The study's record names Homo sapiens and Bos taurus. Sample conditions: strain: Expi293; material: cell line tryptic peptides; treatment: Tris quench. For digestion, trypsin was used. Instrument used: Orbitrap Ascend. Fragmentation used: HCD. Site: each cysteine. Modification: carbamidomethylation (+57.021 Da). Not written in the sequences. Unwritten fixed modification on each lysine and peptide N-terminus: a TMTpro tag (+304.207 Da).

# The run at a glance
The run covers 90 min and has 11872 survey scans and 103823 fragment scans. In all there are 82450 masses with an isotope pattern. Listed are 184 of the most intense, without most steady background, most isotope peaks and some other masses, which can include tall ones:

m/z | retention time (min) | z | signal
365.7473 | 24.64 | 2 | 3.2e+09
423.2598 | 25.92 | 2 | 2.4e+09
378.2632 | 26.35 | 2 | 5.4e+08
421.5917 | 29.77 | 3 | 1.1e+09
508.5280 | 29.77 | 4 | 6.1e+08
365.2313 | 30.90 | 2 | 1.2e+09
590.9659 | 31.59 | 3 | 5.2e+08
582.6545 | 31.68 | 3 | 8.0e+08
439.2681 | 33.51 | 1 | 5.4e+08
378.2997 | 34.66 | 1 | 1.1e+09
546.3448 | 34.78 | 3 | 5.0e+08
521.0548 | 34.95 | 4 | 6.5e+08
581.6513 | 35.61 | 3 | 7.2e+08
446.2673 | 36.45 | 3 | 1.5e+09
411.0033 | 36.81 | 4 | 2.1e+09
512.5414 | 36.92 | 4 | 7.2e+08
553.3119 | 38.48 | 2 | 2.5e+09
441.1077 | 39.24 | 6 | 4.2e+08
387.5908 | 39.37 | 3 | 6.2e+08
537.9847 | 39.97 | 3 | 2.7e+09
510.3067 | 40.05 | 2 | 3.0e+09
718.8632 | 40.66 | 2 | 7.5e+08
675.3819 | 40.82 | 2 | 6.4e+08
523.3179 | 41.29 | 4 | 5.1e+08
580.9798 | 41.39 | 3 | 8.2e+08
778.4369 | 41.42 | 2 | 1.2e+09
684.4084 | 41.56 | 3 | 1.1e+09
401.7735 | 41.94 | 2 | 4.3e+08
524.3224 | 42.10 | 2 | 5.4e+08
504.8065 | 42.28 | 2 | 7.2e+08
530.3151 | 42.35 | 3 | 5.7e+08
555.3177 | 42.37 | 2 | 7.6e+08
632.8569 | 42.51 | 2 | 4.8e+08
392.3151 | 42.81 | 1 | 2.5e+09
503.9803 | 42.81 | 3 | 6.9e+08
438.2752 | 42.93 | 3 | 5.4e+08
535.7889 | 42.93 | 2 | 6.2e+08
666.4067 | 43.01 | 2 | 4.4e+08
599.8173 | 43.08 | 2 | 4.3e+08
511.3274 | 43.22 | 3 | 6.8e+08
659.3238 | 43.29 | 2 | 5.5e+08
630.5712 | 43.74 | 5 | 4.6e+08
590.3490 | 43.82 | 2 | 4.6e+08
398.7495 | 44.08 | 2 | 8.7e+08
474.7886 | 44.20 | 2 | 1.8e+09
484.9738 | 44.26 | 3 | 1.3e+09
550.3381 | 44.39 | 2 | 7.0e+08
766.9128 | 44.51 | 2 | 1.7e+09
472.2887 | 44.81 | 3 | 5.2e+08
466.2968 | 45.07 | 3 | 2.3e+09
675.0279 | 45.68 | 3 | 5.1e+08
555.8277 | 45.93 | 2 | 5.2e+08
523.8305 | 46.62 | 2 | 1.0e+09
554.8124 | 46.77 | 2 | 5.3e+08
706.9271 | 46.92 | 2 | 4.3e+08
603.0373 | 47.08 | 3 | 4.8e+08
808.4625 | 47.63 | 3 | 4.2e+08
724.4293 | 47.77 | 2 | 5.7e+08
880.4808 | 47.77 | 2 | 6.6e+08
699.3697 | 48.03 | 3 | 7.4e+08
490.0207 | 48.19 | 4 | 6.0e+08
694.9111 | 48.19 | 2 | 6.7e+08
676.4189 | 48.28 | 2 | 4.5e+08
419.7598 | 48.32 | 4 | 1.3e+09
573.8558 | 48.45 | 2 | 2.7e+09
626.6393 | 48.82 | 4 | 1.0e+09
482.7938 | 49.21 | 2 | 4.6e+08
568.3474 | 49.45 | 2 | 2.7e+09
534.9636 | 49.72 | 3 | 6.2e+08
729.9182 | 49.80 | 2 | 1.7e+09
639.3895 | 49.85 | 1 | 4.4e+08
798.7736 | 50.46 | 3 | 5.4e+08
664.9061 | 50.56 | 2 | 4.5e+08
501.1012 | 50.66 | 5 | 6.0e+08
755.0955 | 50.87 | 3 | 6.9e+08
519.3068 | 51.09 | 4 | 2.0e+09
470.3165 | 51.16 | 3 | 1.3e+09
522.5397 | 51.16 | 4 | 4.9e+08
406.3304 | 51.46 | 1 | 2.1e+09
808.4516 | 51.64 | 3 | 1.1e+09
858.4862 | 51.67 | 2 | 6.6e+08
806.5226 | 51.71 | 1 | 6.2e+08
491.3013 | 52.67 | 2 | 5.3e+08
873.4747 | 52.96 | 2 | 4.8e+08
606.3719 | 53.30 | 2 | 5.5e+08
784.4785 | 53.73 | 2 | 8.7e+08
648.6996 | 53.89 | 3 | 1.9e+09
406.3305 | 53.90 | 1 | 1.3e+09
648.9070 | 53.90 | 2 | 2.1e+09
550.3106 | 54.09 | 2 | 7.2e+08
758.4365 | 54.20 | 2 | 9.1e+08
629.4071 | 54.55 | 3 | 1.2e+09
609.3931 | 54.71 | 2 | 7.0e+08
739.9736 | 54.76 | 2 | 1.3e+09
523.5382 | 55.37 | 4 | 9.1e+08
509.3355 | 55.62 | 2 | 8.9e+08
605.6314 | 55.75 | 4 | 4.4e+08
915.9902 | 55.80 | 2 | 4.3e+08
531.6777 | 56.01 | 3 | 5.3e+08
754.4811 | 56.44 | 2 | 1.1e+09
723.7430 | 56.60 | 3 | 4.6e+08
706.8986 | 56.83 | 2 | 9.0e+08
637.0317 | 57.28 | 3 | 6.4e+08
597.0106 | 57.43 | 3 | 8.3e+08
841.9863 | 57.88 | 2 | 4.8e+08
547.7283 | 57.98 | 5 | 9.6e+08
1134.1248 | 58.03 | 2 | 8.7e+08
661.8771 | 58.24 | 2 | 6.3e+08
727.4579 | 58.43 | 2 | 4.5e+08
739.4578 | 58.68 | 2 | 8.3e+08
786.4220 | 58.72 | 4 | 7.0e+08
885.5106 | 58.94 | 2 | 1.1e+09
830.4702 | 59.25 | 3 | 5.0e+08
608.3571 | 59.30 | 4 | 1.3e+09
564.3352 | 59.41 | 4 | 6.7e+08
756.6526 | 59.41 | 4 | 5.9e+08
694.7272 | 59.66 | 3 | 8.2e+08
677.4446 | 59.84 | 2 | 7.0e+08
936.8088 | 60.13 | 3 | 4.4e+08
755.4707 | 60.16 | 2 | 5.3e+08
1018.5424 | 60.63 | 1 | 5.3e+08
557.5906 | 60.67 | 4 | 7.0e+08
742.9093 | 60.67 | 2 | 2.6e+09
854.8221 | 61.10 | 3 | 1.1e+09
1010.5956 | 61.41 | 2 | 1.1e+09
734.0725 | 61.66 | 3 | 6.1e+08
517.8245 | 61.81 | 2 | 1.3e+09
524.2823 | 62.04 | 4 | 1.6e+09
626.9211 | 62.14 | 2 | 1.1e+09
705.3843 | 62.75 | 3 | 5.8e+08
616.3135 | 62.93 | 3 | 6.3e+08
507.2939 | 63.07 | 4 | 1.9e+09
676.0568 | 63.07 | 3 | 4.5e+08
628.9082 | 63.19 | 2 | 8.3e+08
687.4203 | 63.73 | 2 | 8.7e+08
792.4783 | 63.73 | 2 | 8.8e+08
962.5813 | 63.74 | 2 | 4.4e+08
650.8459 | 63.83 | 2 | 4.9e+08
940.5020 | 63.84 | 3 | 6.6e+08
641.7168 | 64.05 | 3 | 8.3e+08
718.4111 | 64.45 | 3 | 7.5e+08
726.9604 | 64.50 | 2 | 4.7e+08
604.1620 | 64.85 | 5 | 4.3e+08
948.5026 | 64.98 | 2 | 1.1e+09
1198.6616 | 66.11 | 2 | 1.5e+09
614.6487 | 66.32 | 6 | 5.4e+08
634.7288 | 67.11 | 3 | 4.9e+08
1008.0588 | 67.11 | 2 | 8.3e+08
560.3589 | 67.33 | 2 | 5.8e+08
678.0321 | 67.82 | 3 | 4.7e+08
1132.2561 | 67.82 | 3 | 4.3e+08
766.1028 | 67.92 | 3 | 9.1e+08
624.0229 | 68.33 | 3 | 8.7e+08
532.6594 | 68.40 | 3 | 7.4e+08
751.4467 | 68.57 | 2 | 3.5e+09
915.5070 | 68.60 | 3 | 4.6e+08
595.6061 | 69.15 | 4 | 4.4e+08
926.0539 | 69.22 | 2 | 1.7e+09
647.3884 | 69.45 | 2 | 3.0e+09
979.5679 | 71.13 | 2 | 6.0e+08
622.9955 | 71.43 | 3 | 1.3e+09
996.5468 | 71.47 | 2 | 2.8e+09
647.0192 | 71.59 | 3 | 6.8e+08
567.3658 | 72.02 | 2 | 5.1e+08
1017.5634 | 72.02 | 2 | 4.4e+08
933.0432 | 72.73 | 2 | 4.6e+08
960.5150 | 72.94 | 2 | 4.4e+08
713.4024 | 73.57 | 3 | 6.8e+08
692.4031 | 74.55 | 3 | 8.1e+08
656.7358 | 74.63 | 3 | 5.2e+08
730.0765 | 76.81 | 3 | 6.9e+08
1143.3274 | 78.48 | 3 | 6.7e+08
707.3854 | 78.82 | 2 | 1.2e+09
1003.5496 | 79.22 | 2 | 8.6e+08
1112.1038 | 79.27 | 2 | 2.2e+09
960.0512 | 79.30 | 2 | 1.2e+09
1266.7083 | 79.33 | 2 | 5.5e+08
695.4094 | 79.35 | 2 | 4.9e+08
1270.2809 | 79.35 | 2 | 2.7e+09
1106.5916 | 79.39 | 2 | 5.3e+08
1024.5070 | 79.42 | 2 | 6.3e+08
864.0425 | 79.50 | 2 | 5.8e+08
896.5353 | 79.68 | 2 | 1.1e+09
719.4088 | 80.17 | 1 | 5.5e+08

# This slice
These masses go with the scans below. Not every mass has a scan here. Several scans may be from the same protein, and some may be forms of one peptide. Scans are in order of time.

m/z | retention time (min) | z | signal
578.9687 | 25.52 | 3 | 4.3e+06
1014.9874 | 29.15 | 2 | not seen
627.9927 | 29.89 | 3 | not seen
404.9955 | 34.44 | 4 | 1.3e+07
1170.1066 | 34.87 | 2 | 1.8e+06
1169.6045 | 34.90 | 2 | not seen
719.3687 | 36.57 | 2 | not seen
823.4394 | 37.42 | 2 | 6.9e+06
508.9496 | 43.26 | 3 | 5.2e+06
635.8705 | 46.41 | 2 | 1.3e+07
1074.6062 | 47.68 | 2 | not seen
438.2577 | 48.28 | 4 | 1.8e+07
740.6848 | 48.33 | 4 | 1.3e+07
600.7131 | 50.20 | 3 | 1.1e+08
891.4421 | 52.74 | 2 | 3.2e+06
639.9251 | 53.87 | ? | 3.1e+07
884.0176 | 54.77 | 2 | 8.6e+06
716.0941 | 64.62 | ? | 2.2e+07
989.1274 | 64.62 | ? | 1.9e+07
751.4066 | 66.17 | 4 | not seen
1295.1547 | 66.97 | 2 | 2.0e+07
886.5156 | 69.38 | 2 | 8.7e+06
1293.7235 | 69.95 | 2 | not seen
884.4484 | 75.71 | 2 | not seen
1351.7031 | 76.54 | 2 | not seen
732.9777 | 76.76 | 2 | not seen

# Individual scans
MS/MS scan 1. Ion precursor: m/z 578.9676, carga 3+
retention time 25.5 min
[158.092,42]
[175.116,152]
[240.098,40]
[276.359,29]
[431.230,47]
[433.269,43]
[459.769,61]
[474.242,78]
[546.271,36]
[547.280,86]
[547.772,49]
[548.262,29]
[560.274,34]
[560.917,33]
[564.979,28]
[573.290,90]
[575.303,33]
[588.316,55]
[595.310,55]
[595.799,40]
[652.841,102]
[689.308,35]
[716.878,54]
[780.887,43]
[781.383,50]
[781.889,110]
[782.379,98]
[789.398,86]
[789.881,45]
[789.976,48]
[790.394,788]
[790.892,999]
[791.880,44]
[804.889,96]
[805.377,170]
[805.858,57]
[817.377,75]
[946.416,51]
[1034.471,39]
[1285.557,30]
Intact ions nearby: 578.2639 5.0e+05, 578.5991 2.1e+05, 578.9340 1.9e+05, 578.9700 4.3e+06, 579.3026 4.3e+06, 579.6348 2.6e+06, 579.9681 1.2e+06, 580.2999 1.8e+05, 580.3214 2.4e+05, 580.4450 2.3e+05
Best match: QSRLEQEEQQR
Assignment confidence: 99%
Also possible: nothing close
From: Mitochondrial import inner membrane translocase subunit TIM50 (TIMM50, Q3ZCQ8)
Fragment ions: 158.092 is y1-NH3, 175.116 is y1, 431.230 is y3, 433.269 is b1, 459.769 is b5^2, 560.274 is y4, 573.290 is prec-NH3^3, 588.316 is b7^2, 652.841 is b8^2, 689.308 is y5, 716.878 is b9^2, 780.887 is b10^2, 781.383 is b10^2 M+1, 817.377 is y6, 946.416 is y7

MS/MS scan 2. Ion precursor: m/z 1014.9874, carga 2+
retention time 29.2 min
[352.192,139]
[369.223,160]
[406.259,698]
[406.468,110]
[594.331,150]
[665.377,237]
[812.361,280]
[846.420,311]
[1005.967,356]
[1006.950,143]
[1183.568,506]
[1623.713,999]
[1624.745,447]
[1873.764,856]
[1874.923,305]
Best match: TPGNGDGGSTSEAPQPPR
Assignment confidence: 90%
Also possible: nothing close
From: Mortality factor 4-like protein 2 (MORF4L2, Q15014)
Fragment ions: 352.192 is y3-NH3, 369.223 is y3, 406.259 is b1, 594.331 is y5, 665.377 is y6, 812.361 is y17^2, 846.420 is b6, 1005.967 is prec-H2O^2, 1183.568 is y12, 1623.713 is y17

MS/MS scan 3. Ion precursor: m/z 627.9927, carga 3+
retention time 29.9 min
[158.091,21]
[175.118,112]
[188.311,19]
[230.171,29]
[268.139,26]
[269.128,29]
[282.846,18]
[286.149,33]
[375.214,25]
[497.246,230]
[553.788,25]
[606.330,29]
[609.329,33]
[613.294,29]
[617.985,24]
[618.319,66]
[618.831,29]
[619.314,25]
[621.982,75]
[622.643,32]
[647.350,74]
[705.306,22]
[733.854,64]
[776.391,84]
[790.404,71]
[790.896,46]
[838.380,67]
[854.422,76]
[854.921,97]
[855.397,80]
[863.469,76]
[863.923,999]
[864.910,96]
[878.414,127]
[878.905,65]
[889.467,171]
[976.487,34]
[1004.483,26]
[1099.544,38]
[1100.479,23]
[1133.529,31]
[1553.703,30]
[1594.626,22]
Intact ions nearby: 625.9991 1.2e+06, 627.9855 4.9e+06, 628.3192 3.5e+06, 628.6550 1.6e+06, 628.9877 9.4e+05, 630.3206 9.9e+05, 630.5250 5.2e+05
Best match: SSGGREDLESSGLQR
Assignment confidence: 90%
Also possible: nothing close
From: Jupiter microtubule associated homolog 1 (JPT1, Q9UK76)
Fragment ions: 158.091 is y1-NH3, 175.118 is y1, 286.149 is y2-NH3, 375.214 is b5^2, 497.246 is b7^2, 553.788 is b8^2, 618.319 is b9^2, 621.982 is prec-H2O^3, 647.350 is y6, 733.854 is b12^2, 776.391 is y7, 790.404 is b13^2, 854.422 is b14^2, 854.921 is b14^2 M+1, 889.467 is y8, 1004.483 is y9, 1133.529 is y10

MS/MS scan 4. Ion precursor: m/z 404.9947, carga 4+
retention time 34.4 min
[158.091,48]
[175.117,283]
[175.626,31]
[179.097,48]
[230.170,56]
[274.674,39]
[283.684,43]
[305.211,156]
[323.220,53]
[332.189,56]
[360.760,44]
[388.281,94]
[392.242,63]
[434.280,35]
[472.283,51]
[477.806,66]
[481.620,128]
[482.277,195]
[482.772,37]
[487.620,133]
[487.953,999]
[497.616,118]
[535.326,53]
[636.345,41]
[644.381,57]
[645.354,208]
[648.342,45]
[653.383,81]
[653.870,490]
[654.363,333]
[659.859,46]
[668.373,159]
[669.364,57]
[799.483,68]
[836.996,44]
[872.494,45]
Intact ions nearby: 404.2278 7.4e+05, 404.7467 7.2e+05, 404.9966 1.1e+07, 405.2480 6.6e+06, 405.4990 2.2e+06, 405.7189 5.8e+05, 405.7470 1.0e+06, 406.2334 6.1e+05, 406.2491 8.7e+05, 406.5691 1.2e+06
Best match: SRDSFLKR
Assignment confidence: 99%
Also possible: nothing close
From: Large ribosomal subunit protein eL21 (RPL21, P46778)
Fragment ions: 158.091 is y1-NH3, 175.117 is y1, 274.674 is b2^2, 305.211 is whole tag, 332.189 is b3^2, 360.760 is y3^2, 392.242 is b1, 434.280 is y4^2, 477.806 is y5^2, 481.620 is b7^3, 535.326 is y6^2, 645.354 is b3-H2O

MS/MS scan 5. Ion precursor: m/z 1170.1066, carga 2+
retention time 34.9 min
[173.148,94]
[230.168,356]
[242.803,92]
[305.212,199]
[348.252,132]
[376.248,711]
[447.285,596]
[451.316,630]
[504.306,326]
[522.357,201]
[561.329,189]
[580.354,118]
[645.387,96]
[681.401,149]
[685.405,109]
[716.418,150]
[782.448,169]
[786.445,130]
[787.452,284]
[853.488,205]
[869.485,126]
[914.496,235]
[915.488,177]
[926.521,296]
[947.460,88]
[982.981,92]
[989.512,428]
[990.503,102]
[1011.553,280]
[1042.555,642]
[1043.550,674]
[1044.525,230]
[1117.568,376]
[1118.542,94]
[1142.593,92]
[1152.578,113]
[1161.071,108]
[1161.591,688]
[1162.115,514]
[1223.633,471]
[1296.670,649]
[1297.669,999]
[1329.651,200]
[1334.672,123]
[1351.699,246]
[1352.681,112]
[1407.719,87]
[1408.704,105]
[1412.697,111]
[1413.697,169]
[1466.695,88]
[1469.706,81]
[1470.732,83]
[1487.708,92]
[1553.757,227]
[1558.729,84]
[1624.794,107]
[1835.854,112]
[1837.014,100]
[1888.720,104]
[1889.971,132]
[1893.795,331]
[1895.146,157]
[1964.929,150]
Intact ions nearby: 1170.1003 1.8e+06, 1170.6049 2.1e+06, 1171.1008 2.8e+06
Best match: AQGPQQQPGSEGPSYAK selected as M+1
Assignment confidence: 90%
Also possible: nothing close
From: Mitochondrial import inner membrane translocase subunit TIM50 (TIMM50, Q3ZCQ8)
Fragment ions: 305.212 is whole tag, 348.252 is a1, 376.248 is b1, 451.316 is y1, 504.306 is b2, 522.357 is y2, 561.329 is b3, 685.405 is y3, 786.445 is b5, 787.452 is b5 M+1, 914.496 is b6, 926.521 is y6, 1042.555 is b7, 1043.550 is b7 M+1, 1142.593 is y8, 1296.670 is y10, 1297.669 is y10 M+1, 1407.719 is y11-NH3, 1412.697 is b11, 1413.697 is b11 M+1, 1469.706 is b12

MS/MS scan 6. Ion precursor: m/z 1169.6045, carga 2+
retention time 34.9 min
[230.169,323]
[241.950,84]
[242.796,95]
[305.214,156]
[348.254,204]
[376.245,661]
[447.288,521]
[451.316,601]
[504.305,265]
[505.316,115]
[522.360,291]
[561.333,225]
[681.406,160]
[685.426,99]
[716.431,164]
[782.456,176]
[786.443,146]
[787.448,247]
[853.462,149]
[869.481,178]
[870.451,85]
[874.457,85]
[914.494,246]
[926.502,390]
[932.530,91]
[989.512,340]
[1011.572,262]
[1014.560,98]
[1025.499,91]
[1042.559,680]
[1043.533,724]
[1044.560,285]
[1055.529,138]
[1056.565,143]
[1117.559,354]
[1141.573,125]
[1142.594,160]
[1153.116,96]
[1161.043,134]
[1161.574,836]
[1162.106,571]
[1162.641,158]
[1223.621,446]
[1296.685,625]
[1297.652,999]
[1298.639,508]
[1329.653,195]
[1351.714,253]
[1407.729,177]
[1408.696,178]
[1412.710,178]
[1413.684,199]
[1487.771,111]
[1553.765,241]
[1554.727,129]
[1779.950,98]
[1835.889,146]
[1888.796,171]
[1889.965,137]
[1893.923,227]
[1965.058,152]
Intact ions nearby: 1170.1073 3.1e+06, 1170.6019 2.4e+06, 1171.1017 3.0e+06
Best match: AQGPQQQPGSEGPSYAK
Assignment confidence: 99%
Also possible: nothing close
From: Mitochondrial import inner membrane translocase subunit TIM50 (TIMM50, Q3ZCQ8)
Fragment ions: 305.214 is whole tag, 348.254 is a1, 376.245 is b1, 451.316 is y1, 504.305 is b2, 522.360 is y2, 561.333 is b3, 685.426 is y3, 786.443 is b5, 914.494 is b6, 1014.560 is a7, 1042.559 is b7, 1142.594 is y8, 1296.685 is y10, 1407.729 is y11-NH3, 1412.710 is b11

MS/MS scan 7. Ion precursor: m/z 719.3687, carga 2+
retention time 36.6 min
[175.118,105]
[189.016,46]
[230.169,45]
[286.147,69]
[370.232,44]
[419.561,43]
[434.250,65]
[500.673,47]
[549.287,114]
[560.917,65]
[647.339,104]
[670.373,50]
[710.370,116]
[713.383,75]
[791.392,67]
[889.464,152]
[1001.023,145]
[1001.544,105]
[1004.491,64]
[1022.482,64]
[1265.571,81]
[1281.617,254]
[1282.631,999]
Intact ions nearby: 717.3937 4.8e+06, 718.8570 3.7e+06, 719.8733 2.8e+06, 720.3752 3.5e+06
Compared with scan 3, the neutral mass is about 444.23 Da lighter. Recurring here: scan 3's y1, y6, y8 and y9.
Best match: EDLESSGLQR
Assignment confidence: 99%
Also possible: nothing close
From: Jupiter microtubule associated homolog 1 (JPT1, Q9UK76)
Fragment ions: 175.118 is y1, 286.147 is y2-NH3, 434.250 is b1, 549.287 is b2, 647.339 is y6, 710.370 is prec-H2O^2, 791.392 is b4, 889.464 is y8, 1004.491 is y9, 1022.482 is b7

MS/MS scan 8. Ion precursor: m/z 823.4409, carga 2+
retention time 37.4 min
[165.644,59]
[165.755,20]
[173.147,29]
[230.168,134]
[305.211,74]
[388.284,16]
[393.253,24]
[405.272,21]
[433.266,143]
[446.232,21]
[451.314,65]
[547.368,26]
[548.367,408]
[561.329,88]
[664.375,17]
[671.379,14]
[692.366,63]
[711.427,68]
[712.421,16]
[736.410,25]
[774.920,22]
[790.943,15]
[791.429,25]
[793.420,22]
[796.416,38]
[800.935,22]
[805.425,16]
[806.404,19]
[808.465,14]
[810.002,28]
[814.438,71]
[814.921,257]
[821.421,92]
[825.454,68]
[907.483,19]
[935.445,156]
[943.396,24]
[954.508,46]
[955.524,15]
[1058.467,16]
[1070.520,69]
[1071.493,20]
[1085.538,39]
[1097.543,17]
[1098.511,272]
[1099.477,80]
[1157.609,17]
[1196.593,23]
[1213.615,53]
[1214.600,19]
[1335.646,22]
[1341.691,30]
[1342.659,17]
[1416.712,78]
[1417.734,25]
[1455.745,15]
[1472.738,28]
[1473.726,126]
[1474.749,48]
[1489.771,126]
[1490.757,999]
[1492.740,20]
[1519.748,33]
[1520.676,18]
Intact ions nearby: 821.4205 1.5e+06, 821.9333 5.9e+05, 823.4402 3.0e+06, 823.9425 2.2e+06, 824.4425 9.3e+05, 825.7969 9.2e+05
Best match: QQMENYPK
Assignment confidence: 99%
Also possible: nothing close
From: CD63 antigen (CD63, P08962)
Fragment ions: 305.211 is whole tag, 405.272 is a1, 433.266 is b1, 451.314 is y1, 548.367 is y2, 561.329 is b2, 664.375 is a3, 692.366 is b3, 711.427 is y3, 814.438 is prec-H2O^2, 814.921 is prec-NH3^2, 821.421 is b4, 825.454 is y4, 935.445 is b5, 954.508 is y5, 1070.520 is a6, 1085.538 is y6, 1098.511 is b6, 1196.593 is y7-NH3, 1213.615 is y7

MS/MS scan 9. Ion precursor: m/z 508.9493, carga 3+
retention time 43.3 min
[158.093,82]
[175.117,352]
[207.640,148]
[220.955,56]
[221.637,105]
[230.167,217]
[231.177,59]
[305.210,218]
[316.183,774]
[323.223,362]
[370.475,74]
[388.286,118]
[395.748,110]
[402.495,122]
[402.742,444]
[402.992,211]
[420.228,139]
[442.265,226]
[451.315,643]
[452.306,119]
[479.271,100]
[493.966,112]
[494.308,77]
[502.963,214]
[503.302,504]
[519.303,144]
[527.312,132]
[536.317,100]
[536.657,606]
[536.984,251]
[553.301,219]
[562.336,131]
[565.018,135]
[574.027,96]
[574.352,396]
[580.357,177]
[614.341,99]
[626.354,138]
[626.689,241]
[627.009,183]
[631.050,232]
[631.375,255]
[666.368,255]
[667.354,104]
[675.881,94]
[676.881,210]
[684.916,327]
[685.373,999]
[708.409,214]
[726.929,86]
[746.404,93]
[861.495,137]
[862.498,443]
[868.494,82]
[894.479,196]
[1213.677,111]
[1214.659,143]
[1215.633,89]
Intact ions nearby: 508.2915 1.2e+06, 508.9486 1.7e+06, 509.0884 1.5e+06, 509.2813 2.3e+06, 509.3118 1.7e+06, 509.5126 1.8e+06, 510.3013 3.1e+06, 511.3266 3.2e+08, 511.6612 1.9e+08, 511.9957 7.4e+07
Best match: DVFIDSGGVRR
Assignment confidence: 99%
Also possible: nothing close
From: Queuosine 5'-phosphate N-glycosylase/hydrolase (QNG1, Q5T6V5)
Fragment ions: 158.093 is y1-NH3, 175.117 is y1, 305.210 is whole tag, 316.183 is y6^2, 519.303 is b2, 527.312 is y5-NH3, 553.301 is y10^2, 614.341 is y6-NH3, 631.375 is y6, 666.368 is b3, 667.354 is b10-NH3^2, 675.881 is b10^2, 746.404 is y7, 894.479 is b5

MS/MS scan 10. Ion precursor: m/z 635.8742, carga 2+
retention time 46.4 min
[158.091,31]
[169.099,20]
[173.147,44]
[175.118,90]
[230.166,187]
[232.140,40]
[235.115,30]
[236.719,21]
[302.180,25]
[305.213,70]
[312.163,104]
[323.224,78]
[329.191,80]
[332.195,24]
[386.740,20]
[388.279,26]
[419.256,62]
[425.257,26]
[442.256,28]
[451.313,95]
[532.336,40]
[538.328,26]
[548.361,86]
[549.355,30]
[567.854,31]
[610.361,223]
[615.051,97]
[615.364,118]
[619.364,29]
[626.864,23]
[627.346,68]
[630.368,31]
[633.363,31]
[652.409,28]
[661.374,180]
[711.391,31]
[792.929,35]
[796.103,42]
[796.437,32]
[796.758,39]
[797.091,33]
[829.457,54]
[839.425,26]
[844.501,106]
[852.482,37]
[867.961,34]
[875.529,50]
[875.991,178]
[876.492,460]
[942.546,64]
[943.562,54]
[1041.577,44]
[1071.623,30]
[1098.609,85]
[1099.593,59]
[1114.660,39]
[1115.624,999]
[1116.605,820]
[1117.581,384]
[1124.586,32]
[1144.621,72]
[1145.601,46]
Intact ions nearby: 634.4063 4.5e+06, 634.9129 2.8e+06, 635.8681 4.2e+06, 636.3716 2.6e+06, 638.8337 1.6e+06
Best match: NLEPALPGR
Assignment confidence: 99%
Also possible: nothing close
From: Mortality factor 4-like protein 2 (MORF4L2, Q15014)
Fragment ions: 158.091 is y1-NH3, 175.118 is y1, 232.140 is y2, 305.213 is whole tag, 312.163 is y3-NH3, 329.191 is y3, 419.256 is b1, 425.257 is y4-NH3, 532.336 is b2, 610.361 is y6, 626.864 is prec-H2O^2, 627.346 is prec-NH3^2, 661.374 is b3, 829.457 is b5, 852.482 is y8, 942.546 is b6

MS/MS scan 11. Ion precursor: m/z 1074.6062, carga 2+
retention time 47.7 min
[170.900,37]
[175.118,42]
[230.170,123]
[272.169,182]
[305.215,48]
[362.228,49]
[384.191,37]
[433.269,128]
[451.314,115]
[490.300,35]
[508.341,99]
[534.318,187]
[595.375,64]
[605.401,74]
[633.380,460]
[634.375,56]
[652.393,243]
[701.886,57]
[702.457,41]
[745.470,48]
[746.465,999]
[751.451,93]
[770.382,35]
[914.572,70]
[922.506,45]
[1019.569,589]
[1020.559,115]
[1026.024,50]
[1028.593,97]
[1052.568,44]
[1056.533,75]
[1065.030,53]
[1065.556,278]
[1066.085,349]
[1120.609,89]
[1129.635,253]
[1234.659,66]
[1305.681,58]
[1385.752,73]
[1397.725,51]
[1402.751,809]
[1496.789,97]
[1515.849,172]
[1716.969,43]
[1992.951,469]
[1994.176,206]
Best match: GATVLPANTPGNVGSGK
Assignment confidence: 99%
Also possible: nothing close
From: Oxysterol-binding protein 1 (OSBP, P22059)
Fragment ions: 362.228 is b1, 433.269 is b2, 451.314 is y1, 508.341 is y2, 534.318 is b3, 595.375 is y3, 633.380 is b4, 634.375 is y4-H2O, 652.393 is y4, 701.886 is y12^2, 746.465 is b5, 751.451 is y5, 914.572 is b7, 922.506 is y7, 1019.569 is y8, 1028.593 is b8, 1066.085 is prec-NH3^2, 1120.609 is y9, 1129.635 is b9, 1234.659 is y10, 1305.681 is y11, 1385.752 is y12-NH3, 1402.751 is y12, 1515.849 is y13

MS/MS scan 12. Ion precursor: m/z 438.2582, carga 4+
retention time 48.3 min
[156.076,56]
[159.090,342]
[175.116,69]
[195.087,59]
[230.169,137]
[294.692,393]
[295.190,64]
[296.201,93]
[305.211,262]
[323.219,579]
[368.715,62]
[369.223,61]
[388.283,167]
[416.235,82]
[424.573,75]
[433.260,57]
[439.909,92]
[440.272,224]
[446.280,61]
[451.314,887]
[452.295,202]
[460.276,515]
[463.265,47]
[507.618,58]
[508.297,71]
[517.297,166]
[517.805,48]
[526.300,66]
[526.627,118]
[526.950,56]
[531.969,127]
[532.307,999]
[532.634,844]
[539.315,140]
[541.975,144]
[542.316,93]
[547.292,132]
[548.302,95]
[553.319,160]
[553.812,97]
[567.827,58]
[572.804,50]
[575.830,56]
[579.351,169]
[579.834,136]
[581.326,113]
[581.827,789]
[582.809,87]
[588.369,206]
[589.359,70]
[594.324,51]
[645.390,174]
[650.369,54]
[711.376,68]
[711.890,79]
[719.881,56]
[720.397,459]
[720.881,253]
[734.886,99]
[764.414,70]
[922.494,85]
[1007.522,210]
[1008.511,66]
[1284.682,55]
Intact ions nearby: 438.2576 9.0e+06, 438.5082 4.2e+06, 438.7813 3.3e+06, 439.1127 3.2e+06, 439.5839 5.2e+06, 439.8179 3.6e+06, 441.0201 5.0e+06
Best match: TGMLELRGHK
Assignment confidence: 30%
Also possible: nothing close
From: Arf-GAP with Rho-GAP domain, ANK repeat and PH domain-containing protein 3 (ARAP3, Q8WWN8), if the peptide is right
Fragment ions: 294.692 is y2^2, 305.211 is whole tag, 451.314 is y1, 553.319 is b7^2, 581.827 is b8^2, 588.369 is y2, 594.324 is b3, 645.390 is y3, 650.369 is b9^2

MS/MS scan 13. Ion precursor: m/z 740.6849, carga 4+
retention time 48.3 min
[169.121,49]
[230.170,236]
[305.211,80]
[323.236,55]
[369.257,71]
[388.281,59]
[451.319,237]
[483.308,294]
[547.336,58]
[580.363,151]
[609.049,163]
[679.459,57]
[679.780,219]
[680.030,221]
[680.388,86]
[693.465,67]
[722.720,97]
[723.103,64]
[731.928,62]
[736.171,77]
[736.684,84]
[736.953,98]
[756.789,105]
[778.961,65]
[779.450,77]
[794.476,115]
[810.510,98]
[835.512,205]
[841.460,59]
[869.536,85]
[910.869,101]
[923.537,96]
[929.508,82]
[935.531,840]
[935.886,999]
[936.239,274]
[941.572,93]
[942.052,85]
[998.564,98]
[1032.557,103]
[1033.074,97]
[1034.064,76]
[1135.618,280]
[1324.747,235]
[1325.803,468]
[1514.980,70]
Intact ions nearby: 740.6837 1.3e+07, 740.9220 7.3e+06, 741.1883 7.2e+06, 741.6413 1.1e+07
Best match: KIDQEGKIPDETLEK
Assignment confidence: 99%
Also possible: nothing close
From: Complex I assembly factor ACAD9, mitochondrial (ACAD9, Q9H845)
Fragment ions: 369.257 is b1^2, 451.319 is y1, 483.308 is b3^2, 547.336 is b4^2, 580.363 is y2, 609.049 is b8^3, 923.537 is y5, 1135.618 is y7

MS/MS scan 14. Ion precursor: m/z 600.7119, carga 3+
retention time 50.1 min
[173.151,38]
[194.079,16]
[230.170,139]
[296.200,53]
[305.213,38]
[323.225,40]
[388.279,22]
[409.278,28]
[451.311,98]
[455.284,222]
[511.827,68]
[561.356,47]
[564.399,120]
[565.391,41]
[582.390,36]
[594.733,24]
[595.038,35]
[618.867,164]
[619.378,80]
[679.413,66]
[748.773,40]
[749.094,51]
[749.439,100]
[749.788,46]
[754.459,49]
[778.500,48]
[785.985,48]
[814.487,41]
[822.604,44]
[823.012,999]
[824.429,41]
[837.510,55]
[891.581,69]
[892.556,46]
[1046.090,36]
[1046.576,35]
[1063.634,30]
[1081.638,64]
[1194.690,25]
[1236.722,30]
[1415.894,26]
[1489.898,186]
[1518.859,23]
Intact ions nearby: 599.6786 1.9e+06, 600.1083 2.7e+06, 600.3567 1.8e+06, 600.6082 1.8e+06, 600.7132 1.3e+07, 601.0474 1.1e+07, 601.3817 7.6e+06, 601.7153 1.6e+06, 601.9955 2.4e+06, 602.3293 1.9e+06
Best match: KGDIVDIK
Assignment confidence: 99%
Also possible: nothing close
From: Large ribosomal subunit protein eL21 (RPL21, P46778)
Fragment ions: 305.213 is whole tag, 451.311 is y1, 455.284 is b3^2, 511.827 is b4^2, 561.356 is b5^2, 564.399 is y2, 595.038 is prec-NH3^3, 618.867 is b6^2, 679.413 is y3, 778.500 is y4, 891.581 is y5, 892.556 is b3-NH3, 1063.634 is y7, 1236.722 is b6

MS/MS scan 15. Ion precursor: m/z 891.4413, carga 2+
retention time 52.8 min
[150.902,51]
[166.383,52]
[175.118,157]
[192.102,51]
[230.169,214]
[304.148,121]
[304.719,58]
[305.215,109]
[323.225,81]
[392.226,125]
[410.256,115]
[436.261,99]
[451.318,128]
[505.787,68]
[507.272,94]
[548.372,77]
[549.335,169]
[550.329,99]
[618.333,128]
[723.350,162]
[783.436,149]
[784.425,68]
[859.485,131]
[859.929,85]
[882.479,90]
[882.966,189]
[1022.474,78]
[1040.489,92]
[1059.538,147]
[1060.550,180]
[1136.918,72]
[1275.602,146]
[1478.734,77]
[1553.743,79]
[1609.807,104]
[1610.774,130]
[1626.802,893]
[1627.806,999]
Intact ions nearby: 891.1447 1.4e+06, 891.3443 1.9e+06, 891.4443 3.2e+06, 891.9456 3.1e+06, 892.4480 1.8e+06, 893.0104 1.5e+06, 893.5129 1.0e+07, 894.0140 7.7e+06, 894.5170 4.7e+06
Best match: SDTDVSMPLVEER
Assignment confidence: 90%
Also possible: nothing close
From: Queuosine 5'-phosphate N-glycosylase/hydrolase (QNG1, Q5T6V5)
Fragment ions: 175.118 is y1, 305.215 is whole tag, 507.272 is b2, 723.350 is b4, 1022.474 is b7-H2O, 1040.489 is b7, 1059.538 is y9, 1060.550 is y9 M+1, 1275.602 is y11, 1478.734 is b11

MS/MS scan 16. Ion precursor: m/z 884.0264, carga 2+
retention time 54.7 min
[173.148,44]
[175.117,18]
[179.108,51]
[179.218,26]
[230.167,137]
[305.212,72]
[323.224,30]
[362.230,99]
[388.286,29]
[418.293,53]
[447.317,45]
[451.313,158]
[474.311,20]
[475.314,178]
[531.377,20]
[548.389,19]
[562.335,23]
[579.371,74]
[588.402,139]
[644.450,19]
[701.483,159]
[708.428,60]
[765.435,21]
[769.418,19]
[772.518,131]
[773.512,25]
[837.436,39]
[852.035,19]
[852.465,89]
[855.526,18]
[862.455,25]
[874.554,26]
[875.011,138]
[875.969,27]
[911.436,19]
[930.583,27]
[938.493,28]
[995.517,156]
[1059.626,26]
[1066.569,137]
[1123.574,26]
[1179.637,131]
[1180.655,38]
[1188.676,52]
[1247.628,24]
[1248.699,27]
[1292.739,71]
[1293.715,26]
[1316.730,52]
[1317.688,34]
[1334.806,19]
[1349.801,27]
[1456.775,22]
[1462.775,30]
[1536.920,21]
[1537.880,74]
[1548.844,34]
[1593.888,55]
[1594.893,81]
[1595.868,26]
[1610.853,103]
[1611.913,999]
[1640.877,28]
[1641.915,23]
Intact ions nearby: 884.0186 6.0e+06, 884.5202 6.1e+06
Best match: GIILAGTEEQK
Assignment confidence: 99%
Also possible: nothing close
From: Complex I assembly factor ACAD9, mitochondrial (ACAD9, Q9H845)
Fragment ions: 305.212 is whole tag, 362.230 is b1, 447.317 is a2, 451.313 is y1, 475.314 is b2, 579.371 is y2, 588.402 is b3, 701.483 is b4, 708.428 is y3, 772.518 is b5, 875.011 is prec-H2O^2, 930.583 is b7, 938.493 is y5, 995.517 is y6, 1059.626 is b8, 1066.569 is y7, 1179.637 is y8, 1188.676 is b9, 1292.739 is y9, 1316.730 is b10

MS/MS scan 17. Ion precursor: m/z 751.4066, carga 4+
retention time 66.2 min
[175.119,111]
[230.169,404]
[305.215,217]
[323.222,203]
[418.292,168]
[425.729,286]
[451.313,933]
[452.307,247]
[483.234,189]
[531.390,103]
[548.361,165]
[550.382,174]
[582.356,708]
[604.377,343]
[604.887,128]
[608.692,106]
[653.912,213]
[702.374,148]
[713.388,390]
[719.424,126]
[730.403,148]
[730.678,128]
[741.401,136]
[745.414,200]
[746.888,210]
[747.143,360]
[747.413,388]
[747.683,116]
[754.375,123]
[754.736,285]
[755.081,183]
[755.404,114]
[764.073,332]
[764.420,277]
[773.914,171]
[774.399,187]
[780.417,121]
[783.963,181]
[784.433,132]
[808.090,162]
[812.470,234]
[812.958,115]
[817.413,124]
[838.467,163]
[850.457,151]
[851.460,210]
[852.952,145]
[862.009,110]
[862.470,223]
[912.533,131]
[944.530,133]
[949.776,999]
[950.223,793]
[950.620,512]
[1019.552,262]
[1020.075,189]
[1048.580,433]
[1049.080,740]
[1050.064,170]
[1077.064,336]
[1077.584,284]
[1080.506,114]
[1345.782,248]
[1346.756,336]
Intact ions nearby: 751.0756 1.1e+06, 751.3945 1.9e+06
Best match: IIEKDVMEGVTVDDHMMK
Assignment confidence: 99%
Also possible: nothing close
From: DBIRD complex subunit ZNF326 (ZNF326, Q5BKZ1)
Fragment ions: 305.215 is whole tag, 418.292 is b1, 425.729 is y4^2, 451.313 is y1, 531.390 is b2, 582.356 is y2, 604.377 is b5^2, 653.912 is b6^2, 713.388 is y3, 719.424 is b7^2, 746.888 is prec-H2O^4, 747.143 is prec-NH3^4, 764.073 is b15^3, 783.963 is b8^2, 812.470 is b9^2, 850.457 is y4, 862.009 is b10^2, 912.533 is b11^2, 1019.552 is b13^2, 1077.064 is b14^2, 1080.506 is y6

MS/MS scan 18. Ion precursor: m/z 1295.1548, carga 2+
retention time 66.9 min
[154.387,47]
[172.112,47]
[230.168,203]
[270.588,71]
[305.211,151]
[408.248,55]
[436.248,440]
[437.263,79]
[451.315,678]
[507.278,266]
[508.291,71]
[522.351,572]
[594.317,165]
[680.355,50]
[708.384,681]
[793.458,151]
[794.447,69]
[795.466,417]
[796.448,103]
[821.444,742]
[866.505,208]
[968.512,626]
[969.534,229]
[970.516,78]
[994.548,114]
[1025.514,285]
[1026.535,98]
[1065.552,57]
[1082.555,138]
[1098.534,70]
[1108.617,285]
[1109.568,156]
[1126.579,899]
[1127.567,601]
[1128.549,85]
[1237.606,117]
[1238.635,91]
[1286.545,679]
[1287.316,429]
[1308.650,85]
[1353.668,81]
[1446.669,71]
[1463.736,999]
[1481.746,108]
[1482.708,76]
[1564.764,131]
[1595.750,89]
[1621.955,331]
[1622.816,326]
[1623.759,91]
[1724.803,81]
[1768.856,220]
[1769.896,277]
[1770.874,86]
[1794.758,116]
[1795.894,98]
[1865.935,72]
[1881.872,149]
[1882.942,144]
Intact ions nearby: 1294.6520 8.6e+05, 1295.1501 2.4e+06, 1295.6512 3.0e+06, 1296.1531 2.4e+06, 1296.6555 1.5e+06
Best match: MASNIFGTPEENQASWAK
Assignment confidence: 99%
Also possible: nothing close
From: Jupiter microtubule associated homolog 1 (JPT1, Q9UK76)
Fragment ions: 305.211 is whole tag, 408.248 is a1, 436.248 is b1, 451.315 is y1, 507.278 is b2, 522.351 is y2, 594.317 is b3, 795.466 is y4, 821.444 is b5, 866.505 is y5, 968.512 is b6, 994.548 is y6, 1025.514 is b7, 1108.617 is y7, 1109.568 is b8-NH3, 1126.579 is b8, 1463.736 is y10, 1564.764 is y11, 1595.750 is b12, 1768.856 is y13, 1881.872 is b15

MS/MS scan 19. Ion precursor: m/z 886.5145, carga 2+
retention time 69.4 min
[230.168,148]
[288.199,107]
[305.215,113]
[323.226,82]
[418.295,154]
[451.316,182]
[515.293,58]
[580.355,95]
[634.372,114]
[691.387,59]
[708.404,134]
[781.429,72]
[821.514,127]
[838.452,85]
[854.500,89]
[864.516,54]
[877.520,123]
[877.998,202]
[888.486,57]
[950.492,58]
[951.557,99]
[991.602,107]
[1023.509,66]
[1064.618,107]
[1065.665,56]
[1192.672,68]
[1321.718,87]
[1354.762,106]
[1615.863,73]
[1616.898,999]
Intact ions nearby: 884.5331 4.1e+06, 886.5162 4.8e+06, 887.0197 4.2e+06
Best match: LSEFGLIQEK
Assignment confidence: 99%
Also possible: nothing close
From: Complex I assembly factor ACAD9, mitochondrial (ACAD9, Q9H845)
Fragment ions: 305.215 is whole tag, 418.295 is b1, 451.316 is y1, 580.355 is y2, 634.372 is b3, 691.387 is y3-NH3, 708.404 is y3, 781.429 is b4, 821.514 is y4, 838.452 is b5, 877.520 is prec-H2O^2, 877.998 is prec-NH3^2, 951.557 is b6, 991.602 is y6, 1064.618 is b7, 1192.672 is b8, 1321.718 is b9, 1354.762 is y9

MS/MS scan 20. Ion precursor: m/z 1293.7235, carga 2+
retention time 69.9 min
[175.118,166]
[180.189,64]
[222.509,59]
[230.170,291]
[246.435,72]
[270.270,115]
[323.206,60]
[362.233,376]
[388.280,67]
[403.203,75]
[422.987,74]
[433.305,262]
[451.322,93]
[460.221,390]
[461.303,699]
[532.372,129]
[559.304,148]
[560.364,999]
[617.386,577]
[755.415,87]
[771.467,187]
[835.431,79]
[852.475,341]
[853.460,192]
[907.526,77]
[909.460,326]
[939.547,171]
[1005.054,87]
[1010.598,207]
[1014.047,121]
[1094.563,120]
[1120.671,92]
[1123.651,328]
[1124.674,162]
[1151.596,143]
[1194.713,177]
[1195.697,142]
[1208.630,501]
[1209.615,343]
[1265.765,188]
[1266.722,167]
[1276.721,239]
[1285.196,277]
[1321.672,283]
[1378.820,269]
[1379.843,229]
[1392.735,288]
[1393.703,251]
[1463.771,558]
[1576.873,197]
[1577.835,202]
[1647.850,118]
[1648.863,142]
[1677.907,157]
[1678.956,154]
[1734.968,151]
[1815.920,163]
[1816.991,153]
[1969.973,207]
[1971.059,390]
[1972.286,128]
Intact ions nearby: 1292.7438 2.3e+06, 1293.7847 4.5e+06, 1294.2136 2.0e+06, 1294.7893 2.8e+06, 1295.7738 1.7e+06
Best match: GVVGPGPAAIAALGGGGAGPPVVGGGGGR
Assignment confidence: 90%
Also possible: nothing close
From: Oxysterol-binding protein 1 (OSBP, P22059)
Fragment ions: 175.118 is y1, 362.233 is b1, 403.203 is y5, 433.305 is a2, 460.221 is y6, 461.303 is b2, 532.372 is a3, 559.304 is y7, 560.364 is b3, 617.386 is b4, 755.415 is y9, 771.467 is b6, 835.431 is y10-NH3, 852.475 is y10, 939.547 is b8, 1010.598 is b9, 1014.047 is y26^2, 1094.563 is y14, 1151.596 is y15, 1194.713 is b11, 1208.630 is y16, 1265.765 is b12, 1285.196 is prec-NH3^2, 1321.672 is y17, 1378.820 is b13, 1392.735 is y18, 1463.771 is y19, 1576.873 is y20, 1734.968 is b19

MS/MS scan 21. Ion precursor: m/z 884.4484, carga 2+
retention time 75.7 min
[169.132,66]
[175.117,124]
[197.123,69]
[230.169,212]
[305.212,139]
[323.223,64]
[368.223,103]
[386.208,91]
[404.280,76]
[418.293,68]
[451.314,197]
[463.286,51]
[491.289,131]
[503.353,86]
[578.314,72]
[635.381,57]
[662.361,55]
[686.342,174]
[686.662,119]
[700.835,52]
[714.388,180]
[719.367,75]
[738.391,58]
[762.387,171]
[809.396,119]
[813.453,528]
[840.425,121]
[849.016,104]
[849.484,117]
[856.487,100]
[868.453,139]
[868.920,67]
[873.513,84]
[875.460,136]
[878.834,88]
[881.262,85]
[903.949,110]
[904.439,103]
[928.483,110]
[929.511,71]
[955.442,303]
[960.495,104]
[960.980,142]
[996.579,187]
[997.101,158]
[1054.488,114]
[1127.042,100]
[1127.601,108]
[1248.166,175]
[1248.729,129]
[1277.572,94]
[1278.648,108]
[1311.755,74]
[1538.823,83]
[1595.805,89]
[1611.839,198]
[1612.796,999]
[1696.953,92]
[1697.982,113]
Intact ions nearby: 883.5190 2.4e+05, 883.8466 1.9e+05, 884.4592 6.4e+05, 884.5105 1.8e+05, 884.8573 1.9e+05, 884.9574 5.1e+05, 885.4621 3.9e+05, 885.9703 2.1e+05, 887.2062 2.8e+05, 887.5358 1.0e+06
Best match: WSFDDVPMTPLR
Assignment confidence: 99%
Also possible: nothing close
From: BRCA2 and CDKN1A-interacting protein (BCCIP, Q9P287)
Fragment ions: 175.117 is y1, 305.212 is whole tag, 368.223 is y3-NH3, 463.286 is a1, 491.289 is b1, 578.314 is b2, 714.388 is y6, 813.453 is y7, 840.425 is b4, 928.483 is y8, 955.442 is b5, 1054.488 is b6

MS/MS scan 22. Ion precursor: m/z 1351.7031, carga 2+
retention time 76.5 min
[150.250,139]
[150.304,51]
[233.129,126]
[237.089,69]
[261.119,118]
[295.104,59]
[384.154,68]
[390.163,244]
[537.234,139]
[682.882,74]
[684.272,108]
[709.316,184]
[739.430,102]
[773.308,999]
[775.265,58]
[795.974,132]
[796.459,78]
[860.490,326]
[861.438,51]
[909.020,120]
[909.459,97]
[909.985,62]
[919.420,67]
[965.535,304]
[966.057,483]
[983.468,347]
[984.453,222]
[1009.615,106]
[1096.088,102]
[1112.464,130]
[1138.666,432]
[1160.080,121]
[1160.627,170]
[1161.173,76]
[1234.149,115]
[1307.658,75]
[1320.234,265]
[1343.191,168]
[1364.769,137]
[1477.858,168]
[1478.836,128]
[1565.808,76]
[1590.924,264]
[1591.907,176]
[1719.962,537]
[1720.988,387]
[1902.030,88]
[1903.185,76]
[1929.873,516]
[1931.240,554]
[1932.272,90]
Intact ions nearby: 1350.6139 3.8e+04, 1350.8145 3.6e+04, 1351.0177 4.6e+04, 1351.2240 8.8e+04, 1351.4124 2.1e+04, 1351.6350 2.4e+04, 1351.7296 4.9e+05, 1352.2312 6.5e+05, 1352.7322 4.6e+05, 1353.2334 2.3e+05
Best match: TNGKEPELLEPIPYEFM(ox)A
Assignment confidence: 99%
Also possible: nothing close
From: Large ribosomal subunit protein eL21 (RPL21, P46778)
Fragment ions: 237.089 is y2, 384.154 is y3, 390.163 is internal PYE, 537.234 is internal PYEF, 709.316 is y6-CH4SO, 773.308 is y6, 795.974 is b9^2, 860.490 is b10^2, 909.020 is b11^2, 983.468 is y8, 1009.615 is b4, 1138.666 is b5, 1343.191 is prec-NH3^2, 1364.769 is b7, 1477.858 is b8, 1590.924 is b9, 1719.962 is b10

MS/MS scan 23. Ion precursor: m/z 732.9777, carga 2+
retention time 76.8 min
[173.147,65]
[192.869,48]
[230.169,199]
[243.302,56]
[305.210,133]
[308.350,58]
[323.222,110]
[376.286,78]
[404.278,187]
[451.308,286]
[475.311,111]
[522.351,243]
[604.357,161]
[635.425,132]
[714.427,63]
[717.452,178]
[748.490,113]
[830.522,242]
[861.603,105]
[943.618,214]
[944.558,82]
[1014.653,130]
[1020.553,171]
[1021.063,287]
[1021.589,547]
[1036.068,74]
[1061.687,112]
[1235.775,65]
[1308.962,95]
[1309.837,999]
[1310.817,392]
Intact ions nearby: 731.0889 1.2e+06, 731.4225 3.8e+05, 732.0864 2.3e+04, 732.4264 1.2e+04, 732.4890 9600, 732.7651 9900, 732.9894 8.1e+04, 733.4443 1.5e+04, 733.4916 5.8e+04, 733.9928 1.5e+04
Best match: VAELLLAK
Assignment confidence: 99%
Also possible: nothing close
From: Queuosine 5'-phosphate N-glycosylase/hydrolase (QNG1, Q5T6V5)
Fragment ions: 305.210 is whole tag, 376.286 is a1, 404.278 is b1, 451.308 is y1, 475.311 is b2, 522.351 is y2, 604.357 is b3, 635.425 is y3, 717.452 is b4, 830.522 is b5, 861.603 is y5, 943.618 is b6, 1014.653 is b7, 1061.687 is y7

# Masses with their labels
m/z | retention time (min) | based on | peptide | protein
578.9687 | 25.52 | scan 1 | QSRLEQEEQQR | TIMM50
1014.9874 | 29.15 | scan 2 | TPGNGDGGSTSEAPQPPR | MORF4L2
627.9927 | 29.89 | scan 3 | SSGGREDLESSGLQR | JPT1
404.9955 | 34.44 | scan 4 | SRDSFLKR | RPL21
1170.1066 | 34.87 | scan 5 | AQGPQQQPGSEGPSYAK selected as M+1 | TIMM50
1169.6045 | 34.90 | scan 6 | AQGPQQQPGSEGPSYAK | TIMM50
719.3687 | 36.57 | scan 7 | EDLESSGLQR | JPT1
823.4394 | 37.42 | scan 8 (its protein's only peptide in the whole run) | QQMENYPK | CD63 (rests on one peptide)
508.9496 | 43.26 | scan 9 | DVFIDSGGVRR | QNG1
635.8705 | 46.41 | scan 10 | NLEPALPGR | MORF4L2
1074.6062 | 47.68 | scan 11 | GATVLPANTPGNVGSGK | OSBP
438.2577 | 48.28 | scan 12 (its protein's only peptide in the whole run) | TGMLELRGHK (only a guess) | ARAP3, if the peptide is right (rests on one peptide)
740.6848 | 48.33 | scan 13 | KIDQEGKIPDETLEK | ACAD9
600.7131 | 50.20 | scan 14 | KGDIVDIK | RPL21
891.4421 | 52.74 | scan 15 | SDTDVSMPLVEER | QNG1
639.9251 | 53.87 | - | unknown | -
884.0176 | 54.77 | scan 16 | GIILAGTEEQK | ACAD9
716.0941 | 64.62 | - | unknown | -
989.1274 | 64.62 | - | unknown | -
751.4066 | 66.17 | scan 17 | IIEKDVMEGVTVDDHMMK | ZNF326
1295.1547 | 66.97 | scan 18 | MASNIFGTPEENQASWAK | JPT1
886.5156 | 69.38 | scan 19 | LSEFGLIQEK | ACAD9
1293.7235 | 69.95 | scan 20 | GVVGPGPAAIAALGGGGAGPPVVGGGGGR | OSBP
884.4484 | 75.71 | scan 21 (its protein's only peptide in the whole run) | WSFDDVPMTPLR | BCCIP (rests on one peptide)
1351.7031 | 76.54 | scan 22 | TNGKEPELLEPIPYEFM(ox)A | RPL21
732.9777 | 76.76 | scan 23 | VAELLLAK | QNG1

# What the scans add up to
- Scans 1, 5 and 6: 2 peptides of Mitochondrial import inner membrane translocase subunit TIM50 (TIMM50, Q3ZCQ8). These scans cover residues 48-64 and 315-325 of its 353 residues.
- Scans 2 and 10: 2 peptides of Mortality factor 4-like protein 2 (MORF4L2, Q15014). These scans cover residues 50-58 and 82-99 of its 288 residues.
- Scans 3, 7 and 18: 3 peptides of Jupiter microtubule associated homolog 1 (JPT1, Q9UK76). These scans cover residues 47-64 and 70-84 of its 154 residues.
- Scans 4, 14 and 22: 3 peptides of Large ribosomal subunit protein eL21 (RPL21, P46778). These scans cover residues 36-43, 101-108 and 143-160 of its 160 residues.
- Scans 9, 15 and 23: 3 peptides of Queuosine 5'-phosphate N-glycosylase/hydrolase (QNG1, Q5T6V5). These scans cover residues 20-38 and 136-148 of its 341 residues.
- Scans 11 and 20: 2 peptides of Oxysterol-binding protein 1 (OSBP, P22059). These scans cover residues 8-36 and 324-340 of its 807 residues.
- Scans 13, 16 and 19: 3 peptides of Complex I assembly factor ACAD9, mitochondrial (ACAD9, Q9H845). These scans cover residues 86-100, 152-162 and 336-345 of its 621 residues.